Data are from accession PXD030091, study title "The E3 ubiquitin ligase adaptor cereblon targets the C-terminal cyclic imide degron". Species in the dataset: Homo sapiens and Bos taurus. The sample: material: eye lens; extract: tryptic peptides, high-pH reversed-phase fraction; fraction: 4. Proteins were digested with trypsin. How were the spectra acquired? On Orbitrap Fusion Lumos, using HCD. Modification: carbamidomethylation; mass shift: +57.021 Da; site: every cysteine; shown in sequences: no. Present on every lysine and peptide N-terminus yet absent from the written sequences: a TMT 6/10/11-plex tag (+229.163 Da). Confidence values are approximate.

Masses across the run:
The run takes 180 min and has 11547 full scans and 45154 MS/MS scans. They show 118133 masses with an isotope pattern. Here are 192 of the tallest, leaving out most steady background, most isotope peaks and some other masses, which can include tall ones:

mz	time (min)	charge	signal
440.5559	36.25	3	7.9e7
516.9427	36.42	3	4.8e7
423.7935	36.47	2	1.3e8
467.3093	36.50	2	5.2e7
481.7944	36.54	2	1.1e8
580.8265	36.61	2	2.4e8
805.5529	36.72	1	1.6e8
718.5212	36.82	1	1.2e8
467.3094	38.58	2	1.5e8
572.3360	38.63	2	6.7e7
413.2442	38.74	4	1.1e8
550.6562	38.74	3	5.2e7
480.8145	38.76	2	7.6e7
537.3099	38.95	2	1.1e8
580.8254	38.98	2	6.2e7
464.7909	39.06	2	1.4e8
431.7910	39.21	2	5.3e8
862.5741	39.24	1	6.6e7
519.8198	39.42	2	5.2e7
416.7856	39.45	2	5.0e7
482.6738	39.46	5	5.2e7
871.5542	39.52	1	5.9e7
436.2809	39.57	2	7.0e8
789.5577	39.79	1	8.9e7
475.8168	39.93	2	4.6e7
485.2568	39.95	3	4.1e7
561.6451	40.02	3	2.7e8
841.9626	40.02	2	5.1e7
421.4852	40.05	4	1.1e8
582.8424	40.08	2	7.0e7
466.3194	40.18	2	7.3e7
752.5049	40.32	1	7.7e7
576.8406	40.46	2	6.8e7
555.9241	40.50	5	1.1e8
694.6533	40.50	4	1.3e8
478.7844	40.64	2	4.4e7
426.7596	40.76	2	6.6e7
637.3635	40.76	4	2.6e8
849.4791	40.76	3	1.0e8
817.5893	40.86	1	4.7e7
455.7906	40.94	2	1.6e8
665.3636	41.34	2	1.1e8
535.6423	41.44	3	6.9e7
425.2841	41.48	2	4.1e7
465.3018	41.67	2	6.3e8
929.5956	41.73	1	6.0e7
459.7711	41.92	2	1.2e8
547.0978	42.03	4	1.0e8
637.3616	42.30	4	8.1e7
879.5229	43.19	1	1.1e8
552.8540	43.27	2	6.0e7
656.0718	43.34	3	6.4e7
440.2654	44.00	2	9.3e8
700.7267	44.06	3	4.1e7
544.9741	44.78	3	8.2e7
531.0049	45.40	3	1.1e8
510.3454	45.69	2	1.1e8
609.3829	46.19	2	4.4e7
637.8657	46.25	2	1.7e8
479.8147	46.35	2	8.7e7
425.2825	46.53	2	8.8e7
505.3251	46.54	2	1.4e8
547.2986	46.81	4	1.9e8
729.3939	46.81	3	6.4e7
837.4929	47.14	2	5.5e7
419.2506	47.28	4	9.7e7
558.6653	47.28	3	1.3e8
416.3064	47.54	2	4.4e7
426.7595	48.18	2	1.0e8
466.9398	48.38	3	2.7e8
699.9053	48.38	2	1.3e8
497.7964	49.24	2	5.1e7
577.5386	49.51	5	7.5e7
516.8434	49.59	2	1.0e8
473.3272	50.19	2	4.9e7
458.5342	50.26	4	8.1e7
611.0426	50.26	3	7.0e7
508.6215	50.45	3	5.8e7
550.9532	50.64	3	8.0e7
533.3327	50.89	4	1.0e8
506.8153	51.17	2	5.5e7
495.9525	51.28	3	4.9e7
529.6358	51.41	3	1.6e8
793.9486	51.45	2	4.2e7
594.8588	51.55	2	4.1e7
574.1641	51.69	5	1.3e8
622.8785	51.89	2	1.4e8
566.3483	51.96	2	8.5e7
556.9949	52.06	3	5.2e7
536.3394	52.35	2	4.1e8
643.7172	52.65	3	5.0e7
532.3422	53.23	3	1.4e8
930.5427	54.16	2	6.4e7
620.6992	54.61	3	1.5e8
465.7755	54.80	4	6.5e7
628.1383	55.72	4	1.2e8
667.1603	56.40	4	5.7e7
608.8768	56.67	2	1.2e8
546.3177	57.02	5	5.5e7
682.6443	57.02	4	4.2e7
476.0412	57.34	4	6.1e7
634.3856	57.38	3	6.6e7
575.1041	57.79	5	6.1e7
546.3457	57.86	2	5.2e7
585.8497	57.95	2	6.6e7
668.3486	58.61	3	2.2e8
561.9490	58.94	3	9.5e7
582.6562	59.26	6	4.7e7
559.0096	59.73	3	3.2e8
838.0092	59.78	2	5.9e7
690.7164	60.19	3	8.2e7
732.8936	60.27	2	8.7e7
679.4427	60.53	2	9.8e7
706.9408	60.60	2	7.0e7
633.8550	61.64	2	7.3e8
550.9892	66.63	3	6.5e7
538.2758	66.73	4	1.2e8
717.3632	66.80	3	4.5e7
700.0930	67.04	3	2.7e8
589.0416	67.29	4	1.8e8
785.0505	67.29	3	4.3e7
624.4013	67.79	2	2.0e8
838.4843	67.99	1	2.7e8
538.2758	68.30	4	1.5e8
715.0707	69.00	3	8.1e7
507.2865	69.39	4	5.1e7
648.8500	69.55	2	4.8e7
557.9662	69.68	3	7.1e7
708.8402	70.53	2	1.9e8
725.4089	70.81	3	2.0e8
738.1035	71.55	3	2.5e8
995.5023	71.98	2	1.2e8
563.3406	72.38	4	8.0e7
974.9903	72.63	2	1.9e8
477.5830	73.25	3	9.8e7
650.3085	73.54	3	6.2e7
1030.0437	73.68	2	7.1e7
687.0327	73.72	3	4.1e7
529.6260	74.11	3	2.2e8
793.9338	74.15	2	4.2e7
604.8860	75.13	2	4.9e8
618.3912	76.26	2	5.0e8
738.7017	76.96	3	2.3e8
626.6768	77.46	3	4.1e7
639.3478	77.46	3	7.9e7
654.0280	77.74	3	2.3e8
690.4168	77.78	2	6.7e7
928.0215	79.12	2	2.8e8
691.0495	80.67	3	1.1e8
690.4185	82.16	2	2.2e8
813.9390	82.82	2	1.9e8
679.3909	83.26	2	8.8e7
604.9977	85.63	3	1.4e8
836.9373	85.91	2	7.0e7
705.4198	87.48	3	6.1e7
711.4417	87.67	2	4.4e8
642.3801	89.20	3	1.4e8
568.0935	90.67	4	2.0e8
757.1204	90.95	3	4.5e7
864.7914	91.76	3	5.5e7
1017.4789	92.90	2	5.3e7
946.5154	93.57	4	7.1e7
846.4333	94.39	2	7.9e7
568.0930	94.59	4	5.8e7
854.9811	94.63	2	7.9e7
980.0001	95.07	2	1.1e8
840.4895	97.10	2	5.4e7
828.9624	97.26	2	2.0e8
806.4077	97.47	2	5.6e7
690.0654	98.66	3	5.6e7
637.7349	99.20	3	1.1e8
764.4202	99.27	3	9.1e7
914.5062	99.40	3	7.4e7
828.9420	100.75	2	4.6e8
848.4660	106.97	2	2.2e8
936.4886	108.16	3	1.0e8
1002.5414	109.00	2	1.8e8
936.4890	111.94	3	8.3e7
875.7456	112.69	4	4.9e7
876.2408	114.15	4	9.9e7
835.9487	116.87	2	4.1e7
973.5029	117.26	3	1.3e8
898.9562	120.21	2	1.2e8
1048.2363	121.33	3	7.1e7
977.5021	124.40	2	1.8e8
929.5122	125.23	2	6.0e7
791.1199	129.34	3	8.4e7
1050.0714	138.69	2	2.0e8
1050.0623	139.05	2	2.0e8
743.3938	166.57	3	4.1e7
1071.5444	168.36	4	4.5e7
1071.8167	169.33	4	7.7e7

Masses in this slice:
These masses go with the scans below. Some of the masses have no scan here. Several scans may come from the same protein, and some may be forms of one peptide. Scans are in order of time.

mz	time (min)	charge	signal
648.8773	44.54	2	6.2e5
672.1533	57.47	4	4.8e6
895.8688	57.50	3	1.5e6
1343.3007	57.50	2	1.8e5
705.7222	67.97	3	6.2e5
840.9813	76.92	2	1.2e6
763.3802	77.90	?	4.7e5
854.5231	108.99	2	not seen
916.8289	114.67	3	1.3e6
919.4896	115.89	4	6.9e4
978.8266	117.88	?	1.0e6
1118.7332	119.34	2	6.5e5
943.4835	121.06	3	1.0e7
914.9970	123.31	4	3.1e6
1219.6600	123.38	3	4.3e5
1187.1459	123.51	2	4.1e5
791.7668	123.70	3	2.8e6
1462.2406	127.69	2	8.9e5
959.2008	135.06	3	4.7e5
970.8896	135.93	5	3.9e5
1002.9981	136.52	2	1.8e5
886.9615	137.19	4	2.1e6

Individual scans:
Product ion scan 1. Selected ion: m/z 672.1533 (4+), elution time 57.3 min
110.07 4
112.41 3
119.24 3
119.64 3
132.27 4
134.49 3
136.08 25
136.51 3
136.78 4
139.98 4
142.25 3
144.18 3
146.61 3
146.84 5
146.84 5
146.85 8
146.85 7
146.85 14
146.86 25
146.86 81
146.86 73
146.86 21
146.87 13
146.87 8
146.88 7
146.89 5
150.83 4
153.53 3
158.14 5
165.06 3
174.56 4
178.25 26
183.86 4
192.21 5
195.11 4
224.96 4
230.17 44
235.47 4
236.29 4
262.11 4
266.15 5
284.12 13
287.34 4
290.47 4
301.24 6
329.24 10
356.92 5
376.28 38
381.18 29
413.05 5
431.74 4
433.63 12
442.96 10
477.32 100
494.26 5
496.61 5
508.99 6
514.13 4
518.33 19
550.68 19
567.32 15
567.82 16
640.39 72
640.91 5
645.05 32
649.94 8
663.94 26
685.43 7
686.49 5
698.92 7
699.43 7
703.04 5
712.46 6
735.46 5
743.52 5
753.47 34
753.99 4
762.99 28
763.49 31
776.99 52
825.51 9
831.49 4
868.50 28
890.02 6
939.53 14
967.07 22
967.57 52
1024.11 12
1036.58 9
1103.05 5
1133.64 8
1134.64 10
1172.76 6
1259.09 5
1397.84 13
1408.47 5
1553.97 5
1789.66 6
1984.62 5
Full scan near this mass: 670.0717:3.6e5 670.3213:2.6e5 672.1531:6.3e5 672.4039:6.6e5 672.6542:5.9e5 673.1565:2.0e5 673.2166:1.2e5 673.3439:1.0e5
Ions assigned:
* 376.28 = y1 +K
* 477.32 = y2 +T
* 640.39 = y3 +Y
* 753.47 = y4 +L
* 868.50 = y5 +D
* 939.53 = y6 +A
* 1036.58 = y7 +P
* 1133.64 = y8 +P
* 567.32 = y8 2+
* 329.24 = b1 +V
* 686.49 = b2 +K
* 743.52 = b3 +G
* 663.94 = b6 2+ +PKE
* 442.96 = b6 3+
* 712.46 = b7 2+ +P
* 776.99 = b8 2+ +E
* 518.33 = b8 3+
* 825.51 = b9 2+ +P
* 550.68 = b9 3+
* 967.07 = b12 2+ +PAD
* 645.05 = b12 3+
* 735.46 = y4-H2O
* 301.24 = a1
* 195.11 = internal PP
* 266.15 = internal PPA
* 284.12 = internal PAD
* 381.18 = internal PPAD
* 494.26 = internal PPADL
* 136.08 = Y immonium
* 230.17 = intact tag
* 567.82 = y8 2+ isotope
* 1134.64 = y8 isotope
Match: VKGPKEPEPPADLYTK (prob. 0.99)
Source protein: Filensin (BFSP1, Q06002)

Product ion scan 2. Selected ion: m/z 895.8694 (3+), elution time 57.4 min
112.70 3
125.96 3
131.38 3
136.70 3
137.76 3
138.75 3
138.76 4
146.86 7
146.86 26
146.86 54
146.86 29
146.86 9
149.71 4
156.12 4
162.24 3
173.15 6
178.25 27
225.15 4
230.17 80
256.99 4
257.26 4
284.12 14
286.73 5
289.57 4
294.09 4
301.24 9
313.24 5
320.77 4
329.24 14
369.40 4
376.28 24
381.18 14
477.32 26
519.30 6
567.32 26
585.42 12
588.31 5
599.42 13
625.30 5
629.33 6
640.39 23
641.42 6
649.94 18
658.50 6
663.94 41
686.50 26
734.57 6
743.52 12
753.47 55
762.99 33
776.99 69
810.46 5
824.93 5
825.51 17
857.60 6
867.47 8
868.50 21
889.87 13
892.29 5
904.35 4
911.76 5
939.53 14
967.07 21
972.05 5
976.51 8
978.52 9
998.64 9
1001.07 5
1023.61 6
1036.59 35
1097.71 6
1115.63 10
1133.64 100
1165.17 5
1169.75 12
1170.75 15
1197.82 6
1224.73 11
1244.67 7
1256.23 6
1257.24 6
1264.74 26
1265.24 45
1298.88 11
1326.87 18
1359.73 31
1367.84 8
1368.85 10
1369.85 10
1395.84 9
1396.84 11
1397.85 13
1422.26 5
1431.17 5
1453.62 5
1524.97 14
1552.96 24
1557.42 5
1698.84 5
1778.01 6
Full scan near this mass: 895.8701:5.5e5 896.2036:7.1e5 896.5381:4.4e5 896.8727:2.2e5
Same neutral mass as scan 1, in a different charge state and at about the same time. Shared peaks include scan 1's y2, y3, y4, y5, y6, y7, y8 and y8 2+.
Ions assigned:
* 376.28 = y1 +K
* 477.32 = y2 +T
* 640.39 = y3 +Y
* 753.47 = y4 +L
* 868.50 = y5 +D
* 939.53 = y6 +A
* 1036.59 = y7 +P
* 1133.64 = y8 +P
* 567.32 = y8 2+
* 1359.73 = y10 +PE
* 972.05 = y13 2+ +PKE
* 329.24 = b1 +V
* 686.50 = b2 +K
* 743.52 = b3 +G
* 1197.82 = b5 +PK
* 599.42 = b5 2+
* 1326.87 = b6 +E
* 663.94 = b6 2+
* 1552.96 = b8 +PE
* 776.99 = b8 2+
* 825.51 = b9 2+ +P
* 967.07 = b12 2+ +PAD
* 1023.61 = b13 2+ +L
* 1115.63 = y8-H2O
* 1244.67 = y9-H2O
* 301.24 = a1
* 658.50 = a2
* 1298.88 = a6
* 1524.97 = a8
* 889.87 = precursor-H2O 3+
* 284.12 = internal PAD
* 381.18 = internal PPAD
* 810.46 = internal PKEPE
* 230.17 = intact tag
Match: VKGPKEPEPPADLYTK (prob. 0.99)
Source protein: Filensin (BFSP1, Q06002)

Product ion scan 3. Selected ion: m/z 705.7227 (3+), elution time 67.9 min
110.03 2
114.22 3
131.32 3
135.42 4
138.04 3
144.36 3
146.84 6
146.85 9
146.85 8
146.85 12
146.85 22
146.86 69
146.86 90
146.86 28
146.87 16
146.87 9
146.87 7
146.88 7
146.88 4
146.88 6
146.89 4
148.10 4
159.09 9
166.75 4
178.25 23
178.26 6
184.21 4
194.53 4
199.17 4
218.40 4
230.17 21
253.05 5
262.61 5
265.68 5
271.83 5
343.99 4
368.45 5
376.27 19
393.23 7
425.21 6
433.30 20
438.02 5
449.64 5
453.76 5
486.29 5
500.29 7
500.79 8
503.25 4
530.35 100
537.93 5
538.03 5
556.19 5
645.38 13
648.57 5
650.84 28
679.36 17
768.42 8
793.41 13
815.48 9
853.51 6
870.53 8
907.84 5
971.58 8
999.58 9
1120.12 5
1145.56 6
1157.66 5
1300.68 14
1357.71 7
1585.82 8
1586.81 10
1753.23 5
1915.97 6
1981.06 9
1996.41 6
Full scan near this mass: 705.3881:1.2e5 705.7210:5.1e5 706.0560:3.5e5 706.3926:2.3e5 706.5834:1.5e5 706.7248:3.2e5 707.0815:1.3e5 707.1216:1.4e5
Ions assigned:
* 376.27 = y1 +K
* 433.30 = y2 +G
* 530.35 = y3 +P
* 265.68 = y3 2+
* 645.38 = y4 +D
* 815.48 = y6 +GL
* 393.23 = b5 2+
* 999.58 = b7 +IT
* 500.29 = b7 2+
* 1300.68 = b9 +WD
* 650.84 = b9 2+
* 1357.71 = b10 +G
* 679.36 = b10 2+
* 1585.82 = b12 +LD
* 793.41 = b12 2+
* 768.42 = b5-NH3
* 971.58 = a7
* 159.09 = W immonium
* 230.17 = intact tag
* 500.79 = b7 2+ isotope
* 1586.81 = b12 isotope
Match: NRPTSITWDGLDPGK (prob. 0.99)
Source protein: Phosphatidylethanolamine-binding protein 1 (PEBP1, P13696)

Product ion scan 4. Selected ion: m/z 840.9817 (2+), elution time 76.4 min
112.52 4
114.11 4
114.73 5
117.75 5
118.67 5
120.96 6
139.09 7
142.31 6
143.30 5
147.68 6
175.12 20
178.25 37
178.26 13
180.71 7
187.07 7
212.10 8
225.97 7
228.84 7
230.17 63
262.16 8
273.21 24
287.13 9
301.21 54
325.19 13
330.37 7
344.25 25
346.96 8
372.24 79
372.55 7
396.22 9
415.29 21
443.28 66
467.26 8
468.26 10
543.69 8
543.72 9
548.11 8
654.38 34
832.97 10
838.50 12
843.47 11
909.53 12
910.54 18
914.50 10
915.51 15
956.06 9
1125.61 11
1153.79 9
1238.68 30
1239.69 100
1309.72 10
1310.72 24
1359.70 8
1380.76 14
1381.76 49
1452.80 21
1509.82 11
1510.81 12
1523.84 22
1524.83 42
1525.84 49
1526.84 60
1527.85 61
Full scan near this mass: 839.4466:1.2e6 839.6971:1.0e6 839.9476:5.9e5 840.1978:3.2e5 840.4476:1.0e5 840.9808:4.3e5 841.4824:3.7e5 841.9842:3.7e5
Ions assigned:
* 175.12 = y1 +R
* 843.47 = y8
* 914.50 = y9 +A
* 1238.68 = y12 +PNL
* 1309.72 = y13 +A
* 1380.76 = y14 +A
* 301.21 = b1 +A
* 372.24 = b2 +A
* 443.28 = b3 +A
* 654.38 = b5 +PN
* 838.50 = b7 +LA
* 909.53 = b8 +A
* 287.13 = y2-NH3
* 273.21 = a1
* 344.25 = a2
* 415.29 = a3
* 325.19 = internal PNL
* 396.22 = internal APNL
* 467.26 = internal PNLAA
* 230.17 = intact tag
Match: AAAPNLAALQGLGER (prob. 0.99)
Source protein: Filensin (BFSP1, Q06002)

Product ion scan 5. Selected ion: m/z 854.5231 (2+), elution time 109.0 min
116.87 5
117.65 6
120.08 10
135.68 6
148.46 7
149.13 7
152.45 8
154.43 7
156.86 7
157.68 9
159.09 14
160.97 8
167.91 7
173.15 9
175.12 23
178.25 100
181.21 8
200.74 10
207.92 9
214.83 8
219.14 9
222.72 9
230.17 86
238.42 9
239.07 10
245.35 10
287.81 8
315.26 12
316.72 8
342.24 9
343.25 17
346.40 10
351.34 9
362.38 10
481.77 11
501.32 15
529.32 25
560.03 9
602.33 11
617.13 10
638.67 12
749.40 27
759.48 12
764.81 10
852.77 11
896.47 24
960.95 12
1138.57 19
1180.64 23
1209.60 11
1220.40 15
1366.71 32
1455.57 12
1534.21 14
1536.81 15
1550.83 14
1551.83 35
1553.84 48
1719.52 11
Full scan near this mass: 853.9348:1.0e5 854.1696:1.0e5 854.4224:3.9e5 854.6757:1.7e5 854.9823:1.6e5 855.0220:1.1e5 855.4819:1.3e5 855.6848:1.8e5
Ions assigned: no assignments
Match: unassigned
Several fragments fit a peptide of similar m/z: LGEYGFQNALIVR (2+, m/z 854.98): y1 175.12, b3 529.32, b5 749.40, b6 896.47, b8 1138.57, y10 1180.64, b9 1209.60, y12 1366.71

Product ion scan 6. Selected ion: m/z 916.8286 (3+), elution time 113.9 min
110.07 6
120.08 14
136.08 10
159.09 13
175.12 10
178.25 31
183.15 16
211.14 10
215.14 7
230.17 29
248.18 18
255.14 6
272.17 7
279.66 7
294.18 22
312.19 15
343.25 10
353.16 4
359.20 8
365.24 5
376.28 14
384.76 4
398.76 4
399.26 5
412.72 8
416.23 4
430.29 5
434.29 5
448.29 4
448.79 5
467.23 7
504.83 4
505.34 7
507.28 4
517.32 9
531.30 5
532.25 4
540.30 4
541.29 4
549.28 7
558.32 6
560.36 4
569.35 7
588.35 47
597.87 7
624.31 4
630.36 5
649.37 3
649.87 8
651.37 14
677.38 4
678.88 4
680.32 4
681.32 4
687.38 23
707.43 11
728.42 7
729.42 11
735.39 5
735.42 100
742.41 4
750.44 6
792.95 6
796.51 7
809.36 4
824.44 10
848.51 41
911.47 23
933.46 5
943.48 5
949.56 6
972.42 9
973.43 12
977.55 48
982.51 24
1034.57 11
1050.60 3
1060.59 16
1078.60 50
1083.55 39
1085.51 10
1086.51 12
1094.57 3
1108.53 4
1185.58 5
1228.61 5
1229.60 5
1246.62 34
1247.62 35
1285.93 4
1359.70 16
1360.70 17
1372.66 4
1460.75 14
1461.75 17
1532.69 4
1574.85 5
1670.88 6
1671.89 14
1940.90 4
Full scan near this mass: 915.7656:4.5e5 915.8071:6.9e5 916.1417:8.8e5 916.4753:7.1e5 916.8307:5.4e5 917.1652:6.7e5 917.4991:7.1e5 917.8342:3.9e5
Ions assigned:
* 175.12 = y1 +R
* 272.17 = y2 +P
* 359.20 = y3 +S
* 630.36 = y6 +ASL
* 687.38 = y7 +G
* 824.44 = y8 +H
* 412.72 = y8 2+
* 911.47 = y9 +S
* 982.51 = y10 +A
* 1083.55 = y11 +T
* 1246.62 = y12 +Y
* 1359.70 = y13 +L
* 1460.75 = y14 +T
* 1670.88 = y16 +PI
* 343.25 = b1 +L
* 430.29 = b2 +S
* 517.32 = b3 +S
* 588.35 = b4 +A
* 735.42 = b5 +F
* 848.51 = b6 +I
* 977.55 = b7 +E
* 1078.60 = b8 +T
* 255.14 = y2-NH3
* 1228.61 = y12-H2O
* 1229.60 = y12-NH3
* 1060.59 = b8-H2O
* 560.36 = a4
* 707.43 = a5
* 949.56 = a7
* 1050.60 = a8
* 183.15 = internal PI-CO
* 211.14 = internal PI
* 215.14 = internal IT
* 294.18 = internal TPI-H2O
* 312.19 = internal TPI
* 353.16 = internal ASHG
* 110.07 = H immonium
* 120.08 = F immonium
* 136.08 = Y immonium
* 230.17 = intact tag
* 1247.62 = y12 isotope
* 1360.70 = y13 isotope
* 1461.75 = y14 isotope
Match: LSSAFIETPITLYTASHGASLSPR (prob. 0.99)
Source protein: Filensin (BFSP1, Q06002)

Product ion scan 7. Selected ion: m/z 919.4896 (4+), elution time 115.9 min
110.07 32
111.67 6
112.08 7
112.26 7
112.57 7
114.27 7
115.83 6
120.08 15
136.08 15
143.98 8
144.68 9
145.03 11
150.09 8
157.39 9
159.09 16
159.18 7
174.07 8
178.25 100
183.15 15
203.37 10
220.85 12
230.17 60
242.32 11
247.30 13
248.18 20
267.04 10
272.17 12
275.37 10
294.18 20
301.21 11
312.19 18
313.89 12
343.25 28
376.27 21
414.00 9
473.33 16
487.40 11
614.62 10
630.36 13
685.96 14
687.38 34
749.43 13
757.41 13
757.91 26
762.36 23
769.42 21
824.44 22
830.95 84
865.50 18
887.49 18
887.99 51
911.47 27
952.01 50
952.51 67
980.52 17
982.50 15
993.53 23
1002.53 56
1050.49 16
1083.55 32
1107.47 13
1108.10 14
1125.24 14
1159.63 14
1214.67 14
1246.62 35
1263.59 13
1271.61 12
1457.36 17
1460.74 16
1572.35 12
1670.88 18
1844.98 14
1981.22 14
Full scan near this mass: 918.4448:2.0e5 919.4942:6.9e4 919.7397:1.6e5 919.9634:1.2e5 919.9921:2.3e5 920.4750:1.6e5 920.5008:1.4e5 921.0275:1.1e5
Ions assigned:
* 272.17 = y2 +PR
* 630.36 = y6
* 687.38 = y7 +G
* 824.44 = y8 +H
* 911.47 = y9 +S
* 982.50 = y10 +A
* 1083.55 = y11 +T
* 1246.62 = y12 +Y
* 1460.74 = y14 +TL
* 1670.88 = y16 +PI
* 343.25 = b1 +I
* 757.41 = b12 2+
* 830.95 = b13 2+ +F
* 887.49 = b14 2+ +I
* 952.01 = b15 2+ +E
* 1002.53 = b16 2+ +T
* 1214.67 = b20 2+
* 993.53 = b16-H2O 2+
* 294.18 = internal TPI-H2O
* 312.19 = internal TPI
* 110.07 = H immonium
* 120.08 = F immonium
* 136.08 = Y immonium
* 230.17 = intact tag
* 757.91 = b12 2+ isotope
* 887.99 = b14 2+ isotope
* 952.51 = b15 2+ isotope
Match: IIENEGNRLSSAFIETPITLYTASHGASLSPR as its M+1 isotope (prob. 0.90)
Source protein: Filensin (BFSP1, Q06002)

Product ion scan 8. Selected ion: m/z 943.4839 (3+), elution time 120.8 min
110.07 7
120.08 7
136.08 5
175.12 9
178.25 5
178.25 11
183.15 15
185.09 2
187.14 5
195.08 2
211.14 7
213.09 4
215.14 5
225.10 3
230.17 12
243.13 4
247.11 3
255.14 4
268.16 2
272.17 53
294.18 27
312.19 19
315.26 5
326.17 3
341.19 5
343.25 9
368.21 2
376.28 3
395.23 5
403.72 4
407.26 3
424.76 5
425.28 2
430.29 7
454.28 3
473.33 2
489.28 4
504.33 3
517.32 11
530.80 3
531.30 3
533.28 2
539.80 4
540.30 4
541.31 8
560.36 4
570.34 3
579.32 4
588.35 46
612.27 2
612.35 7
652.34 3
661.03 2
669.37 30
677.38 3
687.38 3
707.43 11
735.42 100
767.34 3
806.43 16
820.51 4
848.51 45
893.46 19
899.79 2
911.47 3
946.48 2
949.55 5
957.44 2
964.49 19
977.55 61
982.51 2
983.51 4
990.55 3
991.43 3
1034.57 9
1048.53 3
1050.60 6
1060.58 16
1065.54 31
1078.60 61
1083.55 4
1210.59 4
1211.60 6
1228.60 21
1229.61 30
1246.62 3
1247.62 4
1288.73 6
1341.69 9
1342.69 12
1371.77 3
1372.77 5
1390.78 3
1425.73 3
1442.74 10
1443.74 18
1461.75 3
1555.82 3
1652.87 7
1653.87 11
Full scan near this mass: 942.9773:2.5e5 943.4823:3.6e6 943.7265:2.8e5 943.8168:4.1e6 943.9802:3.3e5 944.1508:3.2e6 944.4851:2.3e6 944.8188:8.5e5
Ions assigned: no assignments
Match: unassigned

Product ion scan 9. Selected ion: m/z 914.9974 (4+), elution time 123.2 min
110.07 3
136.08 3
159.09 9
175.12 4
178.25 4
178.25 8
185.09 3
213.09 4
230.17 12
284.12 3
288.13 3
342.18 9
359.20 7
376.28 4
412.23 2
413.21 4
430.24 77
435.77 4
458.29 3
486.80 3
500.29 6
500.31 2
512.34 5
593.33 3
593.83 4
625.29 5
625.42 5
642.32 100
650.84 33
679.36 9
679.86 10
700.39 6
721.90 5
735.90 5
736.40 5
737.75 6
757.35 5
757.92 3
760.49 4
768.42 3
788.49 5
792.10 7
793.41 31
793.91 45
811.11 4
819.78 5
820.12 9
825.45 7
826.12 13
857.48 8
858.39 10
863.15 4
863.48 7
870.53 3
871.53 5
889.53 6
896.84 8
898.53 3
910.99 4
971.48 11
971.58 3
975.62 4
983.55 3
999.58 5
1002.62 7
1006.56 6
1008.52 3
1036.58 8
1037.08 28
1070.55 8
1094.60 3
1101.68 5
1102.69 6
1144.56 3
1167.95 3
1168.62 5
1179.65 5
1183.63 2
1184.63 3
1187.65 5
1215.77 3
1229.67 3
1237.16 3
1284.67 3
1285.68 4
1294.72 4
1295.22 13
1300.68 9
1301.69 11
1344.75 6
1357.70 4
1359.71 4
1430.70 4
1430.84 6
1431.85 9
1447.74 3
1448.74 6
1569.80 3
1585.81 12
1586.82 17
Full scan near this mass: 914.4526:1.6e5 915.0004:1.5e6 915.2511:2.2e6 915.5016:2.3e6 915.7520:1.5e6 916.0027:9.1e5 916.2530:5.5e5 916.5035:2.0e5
Against scan 3, the neutral mass is about 1541.81 Da heavier. The peaks in common include scan 3's b7, b7 2+, b9, b9 2+, b10, b10 2+, b12 and b12 2+. Moved by the same mass, divided by the ion's charge: that scan's y3 2+ to 1036.58 (y17 2+ here).
Ions assigned:
* 175.12 = y1 +R
* 359.20 = y3 +PS
* 430.24 = y4 +A
* 642.32 = y6 +PD
* 757.35 = y7 +D
* 858.39 = y8 +T
* 971.48 = y9 +L
* 1070.55 = y10 +V
* 1183.63 = y11 +L
* 1284.67 = y12 +T
* 1447.74 = y13 +Y
* 1036.58 = y17 2+
* 500.31 = b2 +NR
* 898.53 = b6
* 999.58 = b7 +T
* 500.29 = b7 2+
* 593.33 = b8 2+ +W
* 1300.68 = b9 +D
* 650.84 = b9 2+
* 1357.70 = b10 +G
* 679.36 = b10 2+
* 735.90 = b11 2+ +L
* 1585.81 = b12 +D
* 793.41 = b12 2+
* 825.45 = b18 3+
* 863.15 = b19 3+ +L
* 342.18 = y3-NH3
* 412.23 = y4-H2O
* 413.21 = y4-NH3
* 625.29 = y6-NH3
* 768.42 = b5-NH3
* 1168.62 = b8-NH3
* 870.53 = a6
* 971.58 = a7
* 185.09 = internal PS
* 213.09 = internal DP
* 284.12 = internal PDA
* 288.13 = internal TW
* 512.34 = internal PGK
* 625.42 = internal PGKL
* 788.49 = internal PGKLY
* 889.53 = internal PGKLYT
* 136.08 = Y immonium
* 159.09 = W immonium
* 230.17 = intact tag
* 679.86 = b10 2+ isotope
* 736.40 = b11 2+ isotope
* 793.91 = b12 2+ isotope
* 863.48 = b19 3+ isotope
* 1184.63 = y11 isotope
* 1285.68 = y12 isotope
* 1301.69 = b9 isotope
* 1448.74 = y13 isotope
* 1586.82 = b12 isotope
Match: NRPTSITWDGLDPGKLYTLVLTDPDAPSR (prob. 0.99)
Source protein: Phosphatidylethanolamine-binding protein 1 (PEBP1, P13696)

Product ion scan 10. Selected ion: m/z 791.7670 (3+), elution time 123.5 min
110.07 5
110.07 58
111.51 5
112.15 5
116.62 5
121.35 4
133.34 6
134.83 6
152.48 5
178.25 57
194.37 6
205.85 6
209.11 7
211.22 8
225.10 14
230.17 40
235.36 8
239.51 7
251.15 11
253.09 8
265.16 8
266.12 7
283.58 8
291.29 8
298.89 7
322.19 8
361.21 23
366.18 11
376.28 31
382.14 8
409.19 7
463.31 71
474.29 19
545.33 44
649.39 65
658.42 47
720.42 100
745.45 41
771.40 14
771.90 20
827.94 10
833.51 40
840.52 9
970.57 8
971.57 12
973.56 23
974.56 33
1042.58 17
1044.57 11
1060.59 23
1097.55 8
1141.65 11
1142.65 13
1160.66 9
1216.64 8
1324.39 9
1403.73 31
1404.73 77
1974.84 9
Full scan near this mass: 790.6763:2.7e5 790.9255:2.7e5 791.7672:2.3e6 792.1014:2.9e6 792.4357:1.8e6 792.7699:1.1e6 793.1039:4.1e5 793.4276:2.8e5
Ions assigned:
* 376.28 = y1 +K
* 463.31 = y2 +S
* 649.39 = y3 +W
* 720.42 = y4 +A
* 833.51 = y5 +L
* 970.57 = y6 +H
* 361.21 = b1 +M
* 474.29 = b2 +I
* 545.33 = b3 +A
* 658.42 = b4 +L
* 745.45 = b5 +S
* 973.56 = b7 +ID
* 1060.59 = b8 +S
* 1403.73 = b11 +VED
* 840.52 = b6-H2O
* 1042.58 = b8-H2O
* 1141.65 = b9-H2O
* 225.10 = internal DH-CO
* 251.15 = internal HL
* 253.09 = internal DH
* 322.19 = internal HLA
* 366.18 = internal DHL
* 382.14 = internal EDH
* 110.07 = H immonium
* 230.17 = intact tag
* 1142.65 = b9-H2O isotope
Match: MIALSIDSVEDHLAWSK (prob. 0.99)
Source protein: Peroxiredoxin-6 (PRDX6, O77834)

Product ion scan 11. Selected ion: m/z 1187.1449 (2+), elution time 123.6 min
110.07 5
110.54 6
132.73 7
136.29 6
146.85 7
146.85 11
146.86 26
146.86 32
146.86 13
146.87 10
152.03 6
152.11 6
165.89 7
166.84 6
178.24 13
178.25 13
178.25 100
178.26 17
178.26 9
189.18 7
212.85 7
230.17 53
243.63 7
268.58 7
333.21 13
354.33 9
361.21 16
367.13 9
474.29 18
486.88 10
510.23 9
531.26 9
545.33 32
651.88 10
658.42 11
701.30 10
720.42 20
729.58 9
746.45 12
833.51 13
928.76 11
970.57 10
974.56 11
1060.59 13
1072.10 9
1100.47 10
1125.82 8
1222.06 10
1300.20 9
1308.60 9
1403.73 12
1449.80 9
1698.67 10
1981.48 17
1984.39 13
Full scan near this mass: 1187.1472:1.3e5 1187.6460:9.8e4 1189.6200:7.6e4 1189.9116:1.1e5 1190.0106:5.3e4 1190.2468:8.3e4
Same neutral mass as scan 10, at another charge and at about the same time. The peaks in common include scan 10's b2, b3, b4, b8, b11, y4, y5 and y6.
Ions assigned:
* 720.42 = y4
* 833.51 = y5 +L
* 970.57 = y6 +H
* 361.21 = b1 +M
* 474.29 = b2 +I
* 545.33 = b3 +A
* 658.42 = b4 +L
* 1060.59 = b8
* 1403.73 = b11 +VED
* 333.21 = a1
* 110.07 = H immonium
* 230.17 = intact tag
Match: MIALSIDSVEDHLAWSK (prob. 0.99)
Source protein: Peroxiredoxin-6 (PRDX6, O77834)

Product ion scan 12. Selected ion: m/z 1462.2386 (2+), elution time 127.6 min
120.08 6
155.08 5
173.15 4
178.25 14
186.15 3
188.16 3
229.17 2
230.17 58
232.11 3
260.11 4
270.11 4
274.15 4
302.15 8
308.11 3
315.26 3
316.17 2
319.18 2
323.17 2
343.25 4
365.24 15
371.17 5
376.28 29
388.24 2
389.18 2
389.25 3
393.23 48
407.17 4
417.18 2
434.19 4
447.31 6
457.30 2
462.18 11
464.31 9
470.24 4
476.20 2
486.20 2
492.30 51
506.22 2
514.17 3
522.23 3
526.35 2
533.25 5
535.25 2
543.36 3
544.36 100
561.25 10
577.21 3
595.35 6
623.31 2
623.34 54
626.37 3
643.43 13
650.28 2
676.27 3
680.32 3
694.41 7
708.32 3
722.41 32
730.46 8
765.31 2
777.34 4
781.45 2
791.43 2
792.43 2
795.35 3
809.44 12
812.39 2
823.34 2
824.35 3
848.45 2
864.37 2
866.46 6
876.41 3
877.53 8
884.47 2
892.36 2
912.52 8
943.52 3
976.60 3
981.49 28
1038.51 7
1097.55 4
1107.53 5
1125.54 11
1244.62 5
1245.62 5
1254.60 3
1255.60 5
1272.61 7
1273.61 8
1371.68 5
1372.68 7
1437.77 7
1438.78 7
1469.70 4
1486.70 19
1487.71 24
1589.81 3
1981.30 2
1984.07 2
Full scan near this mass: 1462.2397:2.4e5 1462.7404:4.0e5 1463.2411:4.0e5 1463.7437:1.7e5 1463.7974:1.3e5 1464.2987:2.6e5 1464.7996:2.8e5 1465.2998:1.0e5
Ions assigned:
* 376.28 = y1 +K
* 447.31 = y2 +A
* 544.36 = y3 +P
* 643.43 = y4 +V
* 730.46 = y5 +S
* 877.53 = y6 +F
* 976.60 = y7 +V
* 1437.77 = y11
* 393.23 = b1 +Y
* 492.30 = b2 +V
* 623.34 = b3 +M
* 722.41 = b4 +V
* 809.44 = b5 +S
* 866.46 = b6 +G
* 981.49 = b7 +D
* 1038.51 = b8 +G
* 1125.54 = b9 +S
* 1272.61 = b10 +F
* 1371.68 = b11 +V
* 1486.70 = b12 +D
* 526.35 = y3-H2O
* 791.43 = b5-H2O
* 848.45 = b6-H2O
* 1107.53 = b9-H2O
* 1254.60 = b10-H2O
* 365.24 = a1
* 464.31 = a2
* 595.35 = a3
* 694.41 = a4
* 781.45 = a5
* 1097.55 = a9
* 1244.62 = a10
* 155.08 = internal PG
* 232.11 = internal CV-CO
* 260.11 = internal CV
* 270.11 = internal DPG
* 302.15 = internal PGF
* 308.11 = internal FC
* 407.17 = internal FCV
* 417.18 = internal DPGF
* 462.18 = internal PGFC
* 561.25 = internal PGFCV
* 708.32 = internal PGFCVF
* 120.08 = F immonium
* 230.17 = intact tag
* 1245.62 = a10 isotope
* 1273.61 = b10 isotope
* 1372.68 = b11 isotope
* 1438.78 = y11 isotope
* 1487.71 = b12 isotope
Match: YVMVSGDGSFVDPGFCVFSVPAK (prob. 0.99)
Source protein: Filensin (BFSP1, Q06002)

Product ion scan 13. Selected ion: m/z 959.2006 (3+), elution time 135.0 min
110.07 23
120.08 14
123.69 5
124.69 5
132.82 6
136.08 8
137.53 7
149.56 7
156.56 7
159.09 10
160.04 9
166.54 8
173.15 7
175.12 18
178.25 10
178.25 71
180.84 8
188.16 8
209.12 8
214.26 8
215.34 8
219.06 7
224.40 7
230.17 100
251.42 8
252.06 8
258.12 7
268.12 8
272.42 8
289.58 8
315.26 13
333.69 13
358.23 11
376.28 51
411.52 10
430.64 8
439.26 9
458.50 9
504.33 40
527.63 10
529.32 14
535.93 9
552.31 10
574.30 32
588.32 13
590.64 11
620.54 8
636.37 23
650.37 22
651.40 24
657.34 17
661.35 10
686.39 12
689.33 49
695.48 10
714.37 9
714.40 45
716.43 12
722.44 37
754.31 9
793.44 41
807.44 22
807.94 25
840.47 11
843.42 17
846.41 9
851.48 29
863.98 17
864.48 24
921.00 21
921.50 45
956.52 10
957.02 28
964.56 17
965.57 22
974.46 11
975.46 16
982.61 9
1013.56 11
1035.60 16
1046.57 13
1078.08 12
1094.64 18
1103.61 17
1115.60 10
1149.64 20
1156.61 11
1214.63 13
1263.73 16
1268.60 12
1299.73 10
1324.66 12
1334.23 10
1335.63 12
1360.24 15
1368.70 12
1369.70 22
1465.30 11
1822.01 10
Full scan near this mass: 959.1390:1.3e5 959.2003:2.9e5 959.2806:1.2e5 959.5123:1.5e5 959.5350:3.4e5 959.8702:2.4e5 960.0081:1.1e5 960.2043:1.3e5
Ions assigned:
* 376.28 = y1 +K
* 504.33 = y2 +Q
* 651.40 = y3 +F
* 722.44 = y4 +A
* 851.48 = y5 +E
* 964.56 = y6 +L
* 1035.60 = y7 +A
* 1149.64 = y8 +N
* 358.23 = b2 +GA
* 574.30 = b4 +TD
* 689.33 = b5 +D
* 1103.61 = b7 +KG
* 552.31 = b7 2+
* 1299.73 = b9 +PV
* 650.37 = b9 2+
* 714.40 = b11 2+ +AG
* 807.44 = b12 2+ +W
* 863.98 = b13 2+ +I
* 921.00 = b14 2+ +N
* 956.52 = b15 2+ +A
* 588.32 = internal DDK
* 120.08 = F immonium
* 159.09 = W immonium
* 230.17 = intact tag
* 807.94 = b12 2+ isotope
* 864.48 = b13 2+ isotope
* 921.50 = b14 2+ isotope
Match: GATDDKGPVAGWINALEAFQK (prob. 0.99)
Source protein: Cytosolic non-specific dipeptidase (CNDP2, Q3ZC84)

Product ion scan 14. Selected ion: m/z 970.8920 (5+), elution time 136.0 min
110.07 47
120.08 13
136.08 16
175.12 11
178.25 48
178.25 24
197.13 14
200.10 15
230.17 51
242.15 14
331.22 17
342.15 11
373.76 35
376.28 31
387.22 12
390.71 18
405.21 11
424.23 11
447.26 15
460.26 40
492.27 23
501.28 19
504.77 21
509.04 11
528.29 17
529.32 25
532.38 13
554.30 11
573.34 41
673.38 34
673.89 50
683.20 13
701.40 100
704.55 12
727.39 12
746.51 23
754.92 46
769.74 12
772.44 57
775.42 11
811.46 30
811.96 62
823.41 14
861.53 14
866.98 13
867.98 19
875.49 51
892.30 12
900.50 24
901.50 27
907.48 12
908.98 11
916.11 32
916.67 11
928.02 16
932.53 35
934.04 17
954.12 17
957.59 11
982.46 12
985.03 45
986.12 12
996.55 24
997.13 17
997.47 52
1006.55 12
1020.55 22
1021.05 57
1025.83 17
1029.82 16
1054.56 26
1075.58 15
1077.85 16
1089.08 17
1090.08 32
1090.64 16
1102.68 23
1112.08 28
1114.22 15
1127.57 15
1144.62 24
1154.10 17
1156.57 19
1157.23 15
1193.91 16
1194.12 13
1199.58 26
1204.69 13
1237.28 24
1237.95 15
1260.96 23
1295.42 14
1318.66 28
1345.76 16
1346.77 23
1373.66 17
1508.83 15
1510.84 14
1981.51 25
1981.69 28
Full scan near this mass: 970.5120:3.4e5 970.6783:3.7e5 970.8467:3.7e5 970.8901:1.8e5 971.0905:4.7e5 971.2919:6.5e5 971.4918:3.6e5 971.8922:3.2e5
Ions assigned:
* 376.28 = y1 +K
* 532.38 = y2 +R
* 746.51 = y4 +TL
* 373.76 = y4 2+
* 861.53 = y5 +D
* 1102.68 = y7 +QI
* 1345.76 = y9 +NE
* 673.38 = y9 2+
* 1508.83 = y10 +Y
* 754.92 = y10 2+
* 811.46 = y11 2+ +L
* 875.49 = y12 2+ +Q
* 996.55 = y14 2+ +EI
* 331.22 = b1 +T
* 460.26 = b2 +E
* 573.34 = b3 +L
* 701.40 = b4 +Q
* 772.44 = b5 +A
* 900.50 = b6 +Q
* 985.03 = b16 2+
* 1020.55 = b17 2+ +A
* 1089.08 = b18 2+ +H
* 957.59 = y6-NH3
* 866.98 = y12-NH3 2+
* 1054.56 = b8-H2O
* 405.21 = internal QLY
* 110.07 = H immonium
* 136.08 = Y immonium
* 230.17 = intact tag
* 673.89 = y9 2+ isotope
* 901.50 = b6 isotope
* 1346.77 = y9 isotope
Match: TELQAQTAALEQAIRDAHECYDDEIQLYNEQIDTLRK (prob. 0.99)
Source protein: Filensin (BFSP1, Q06002)

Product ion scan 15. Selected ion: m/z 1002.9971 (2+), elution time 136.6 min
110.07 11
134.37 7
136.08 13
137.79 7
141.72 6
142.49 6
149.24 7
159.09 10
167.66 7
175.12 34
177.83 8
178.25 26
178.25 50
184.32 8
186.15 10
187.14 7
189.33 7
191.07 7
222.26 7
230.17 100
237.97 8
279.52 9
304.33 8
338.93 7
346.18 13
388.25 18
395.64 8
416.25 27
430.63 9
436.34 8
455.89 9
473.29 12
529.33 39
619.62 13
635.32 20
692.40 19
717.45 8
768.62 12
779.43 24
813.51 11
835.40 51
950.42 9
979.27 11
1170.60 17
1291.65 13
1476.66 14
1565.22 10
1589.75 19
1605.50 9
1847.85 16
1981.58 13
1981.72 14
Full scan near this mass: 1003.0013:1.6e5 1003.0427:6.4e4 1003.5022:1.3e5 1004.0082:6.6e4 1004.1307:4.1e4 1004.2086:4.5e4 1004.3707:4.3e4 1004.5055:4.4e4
Ions assigned:
* 175.12 = y1 +R
* 635.32 = y5
* 835.40 = y7 +AE
* 950.42 = y8 +D
* 1476.66 = y12
* 1589.75 = y13 +L
* 416.25 = b1 +W
* 529.33 = b2 +L
* 692.40 = b3 +Y
* 779.43 = b4 +S
* 1170.60 = b7 +LYD
* 388.25 = a1
* 346.18 = internal TLM
* 136.08 = Y immonium
* 159.09 = W immonium
* 230.17 = intact tag
Match: WLYSLYDAETLMDR (prob. 0.99)
Source protein: Protein cereblon (CRBN, Q0P564)

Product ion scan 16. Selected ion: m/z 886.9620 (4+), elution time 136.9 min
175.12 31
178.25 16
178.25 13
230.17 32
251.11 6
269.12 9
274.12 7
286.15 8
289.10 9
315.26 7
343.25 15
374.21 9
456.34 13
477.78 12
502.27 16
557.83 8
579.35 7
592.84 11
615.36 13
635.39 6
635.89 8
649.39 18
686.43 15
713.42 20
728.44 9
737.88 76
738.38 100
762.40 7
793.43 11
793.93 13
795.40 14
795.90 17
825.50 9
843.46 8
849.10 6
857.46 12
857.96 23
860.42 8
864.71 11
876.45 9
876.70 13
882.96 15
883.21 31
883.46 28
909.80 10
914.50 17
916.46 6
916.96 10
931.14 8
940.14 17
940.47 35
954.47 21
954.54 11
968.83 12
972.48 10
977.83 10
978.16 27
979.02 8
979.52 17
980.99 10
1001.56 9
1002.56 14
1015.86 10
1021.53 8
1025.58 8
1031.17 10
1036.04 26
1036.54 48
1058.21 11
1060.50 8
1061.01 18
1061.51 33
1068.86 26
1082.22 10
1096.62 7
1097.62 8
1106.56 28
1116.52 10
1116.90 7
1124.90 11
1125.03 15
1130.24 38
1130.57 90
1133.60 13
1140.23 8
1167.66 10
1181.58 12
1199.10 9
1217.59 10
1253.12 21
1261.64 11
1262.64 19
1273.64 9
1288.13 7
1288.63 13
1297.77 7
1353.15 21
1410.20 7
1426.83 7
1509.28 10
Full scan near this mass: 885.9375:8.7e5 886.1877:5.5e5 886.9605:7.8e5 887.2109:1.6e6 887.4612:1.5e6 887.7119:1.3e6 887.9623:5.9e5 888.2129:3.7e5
Ions assigned:
* 175.12 = y1 +R
* 374.21 = y3 +AQ
* 502.27 = y4 +Q
* 615.36 = y5 +L
* 728.44 = y6 +L
* 1001.56 = y8 +IC
* 1261.64 = y10 +EM
* 737.88 = y12 2+ +GR
* 795.40 = y13 2+ +D
* 916.46 = y15 2+ +LE
* 1060.50 = y17 2+ +CQ
* 343.25 = b1 +L
* 456.34 = b2 +L
* 686.43 = b4 +TE
* 592.84 = b9 2+
* 1297.77 = b10 +L
* 649.39 = b10 2+
* 713.42 = b11 2+ +Q
* 793.43 = b12 2+ +C
* 857.46 = b13 2+ +Q
* 1036.04 = b16 2+ +LED
* 286.15 = y2-NH3
* 825.50 = b5-NH3
* 954.54 = b6-NH3
* 477.78 = b6-NH3 2+
* 1025.58 = b7-NH3
* 1096.62 = b8-NH3
* 1167.66 = b9-NH3
* 1133.60 = b18-H2O 2+
* 315.26 = a1
* 230.17 = intact tag
* 738.38 = y12 2+ isotope
* 793.93 = b12 2+ isotope
* 795.90 = y13 2+ isotope
* 857.96 = b13 2+ isotope
* 916.96 = y15 2+ isotope
* 1036.54 = b16 2+ isotope
* 1061.01 = y17 2+ isotope
* 1061.51 = y17 2+ 2nd isotope
* 1097.62 = b8-NH3 isotope
Match: LLTEREAAALQCQLEDGREMICLLQAQR (prob. 0.99)
Source protein: Filensin (BFSP1, Q06002)

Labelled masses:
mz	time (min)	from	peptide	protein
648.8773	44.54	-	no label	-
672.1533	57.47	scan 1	VKGPKEPEPPADLYTK	BFSP1
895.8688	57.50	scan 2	VKGPKEPEPPADLYTK	BFSP1
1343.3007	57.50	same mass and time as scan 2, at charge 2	VKGPKEPEPPADLYTK	BFSP1
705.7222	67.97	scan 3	NRPTSITWDGLDPGK	PEBP1
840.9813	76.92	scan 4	AAAPNLAALQGLGER	BFSP1
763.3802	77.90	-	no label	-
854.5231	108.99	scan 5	no label	-
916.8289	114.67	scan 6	LSSAFIETPITLYTASHGASLSPR	BFSP1
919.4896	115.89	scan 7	IIENEGNRLSSAFIETPITLYTASHGASLSPR as its M+1 isotope	BFSP1
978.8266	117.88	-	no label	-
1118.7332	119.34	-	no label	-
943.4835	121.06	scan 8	no label	-
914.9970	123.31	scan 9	NRPTSITWDGLDPGKLYTLVLTDPDAPSR	PEBP1
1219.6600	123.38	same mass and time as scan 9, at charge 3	NRPTSITWDGLDPGKLYTLVLTDPDAPSR	PEBP1
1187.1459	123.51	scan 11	MIALSIDSVEDHLAWSK	PRDX6
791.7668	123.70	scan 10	MIALSIDSVEDHLAWSK	PRDX6
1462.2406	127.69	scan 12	YVMVSGDGSFVDPGFCVFSVPAK	BFSP1
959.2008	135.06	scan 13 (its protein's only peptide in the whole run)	GATDDKGPVAGWINALEAFQK	CNDP2 (rests on one peptide)
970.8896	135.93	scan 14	TELQAQTAALEQAIRDAHECYDDEIQLYNEQIDTLRK	BFSP1
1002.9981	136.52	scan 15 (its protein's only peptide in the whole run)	WLYSLYDAETLMDR	CRBN (rests on one peptide)
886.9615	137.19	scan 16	LLTEREAAALQCQLEDGREMICLLQAQR	BFSP1

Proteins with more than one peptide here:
- Scans 1, 2, 4, 6, 7, 12, 14 and 16: 7 peptides of Filensin (BFSP1, Q06002). These scans cover residues 35-49, 211-275, 311-342, 451-466 and 469-491 of its 757 residues.
- Scans 3 and 9: 2 peptides of Phosphatidylethanolamine-binding protein 1 (PEBP1, P13696). These scans cover residues 48-76 of its 187 residues.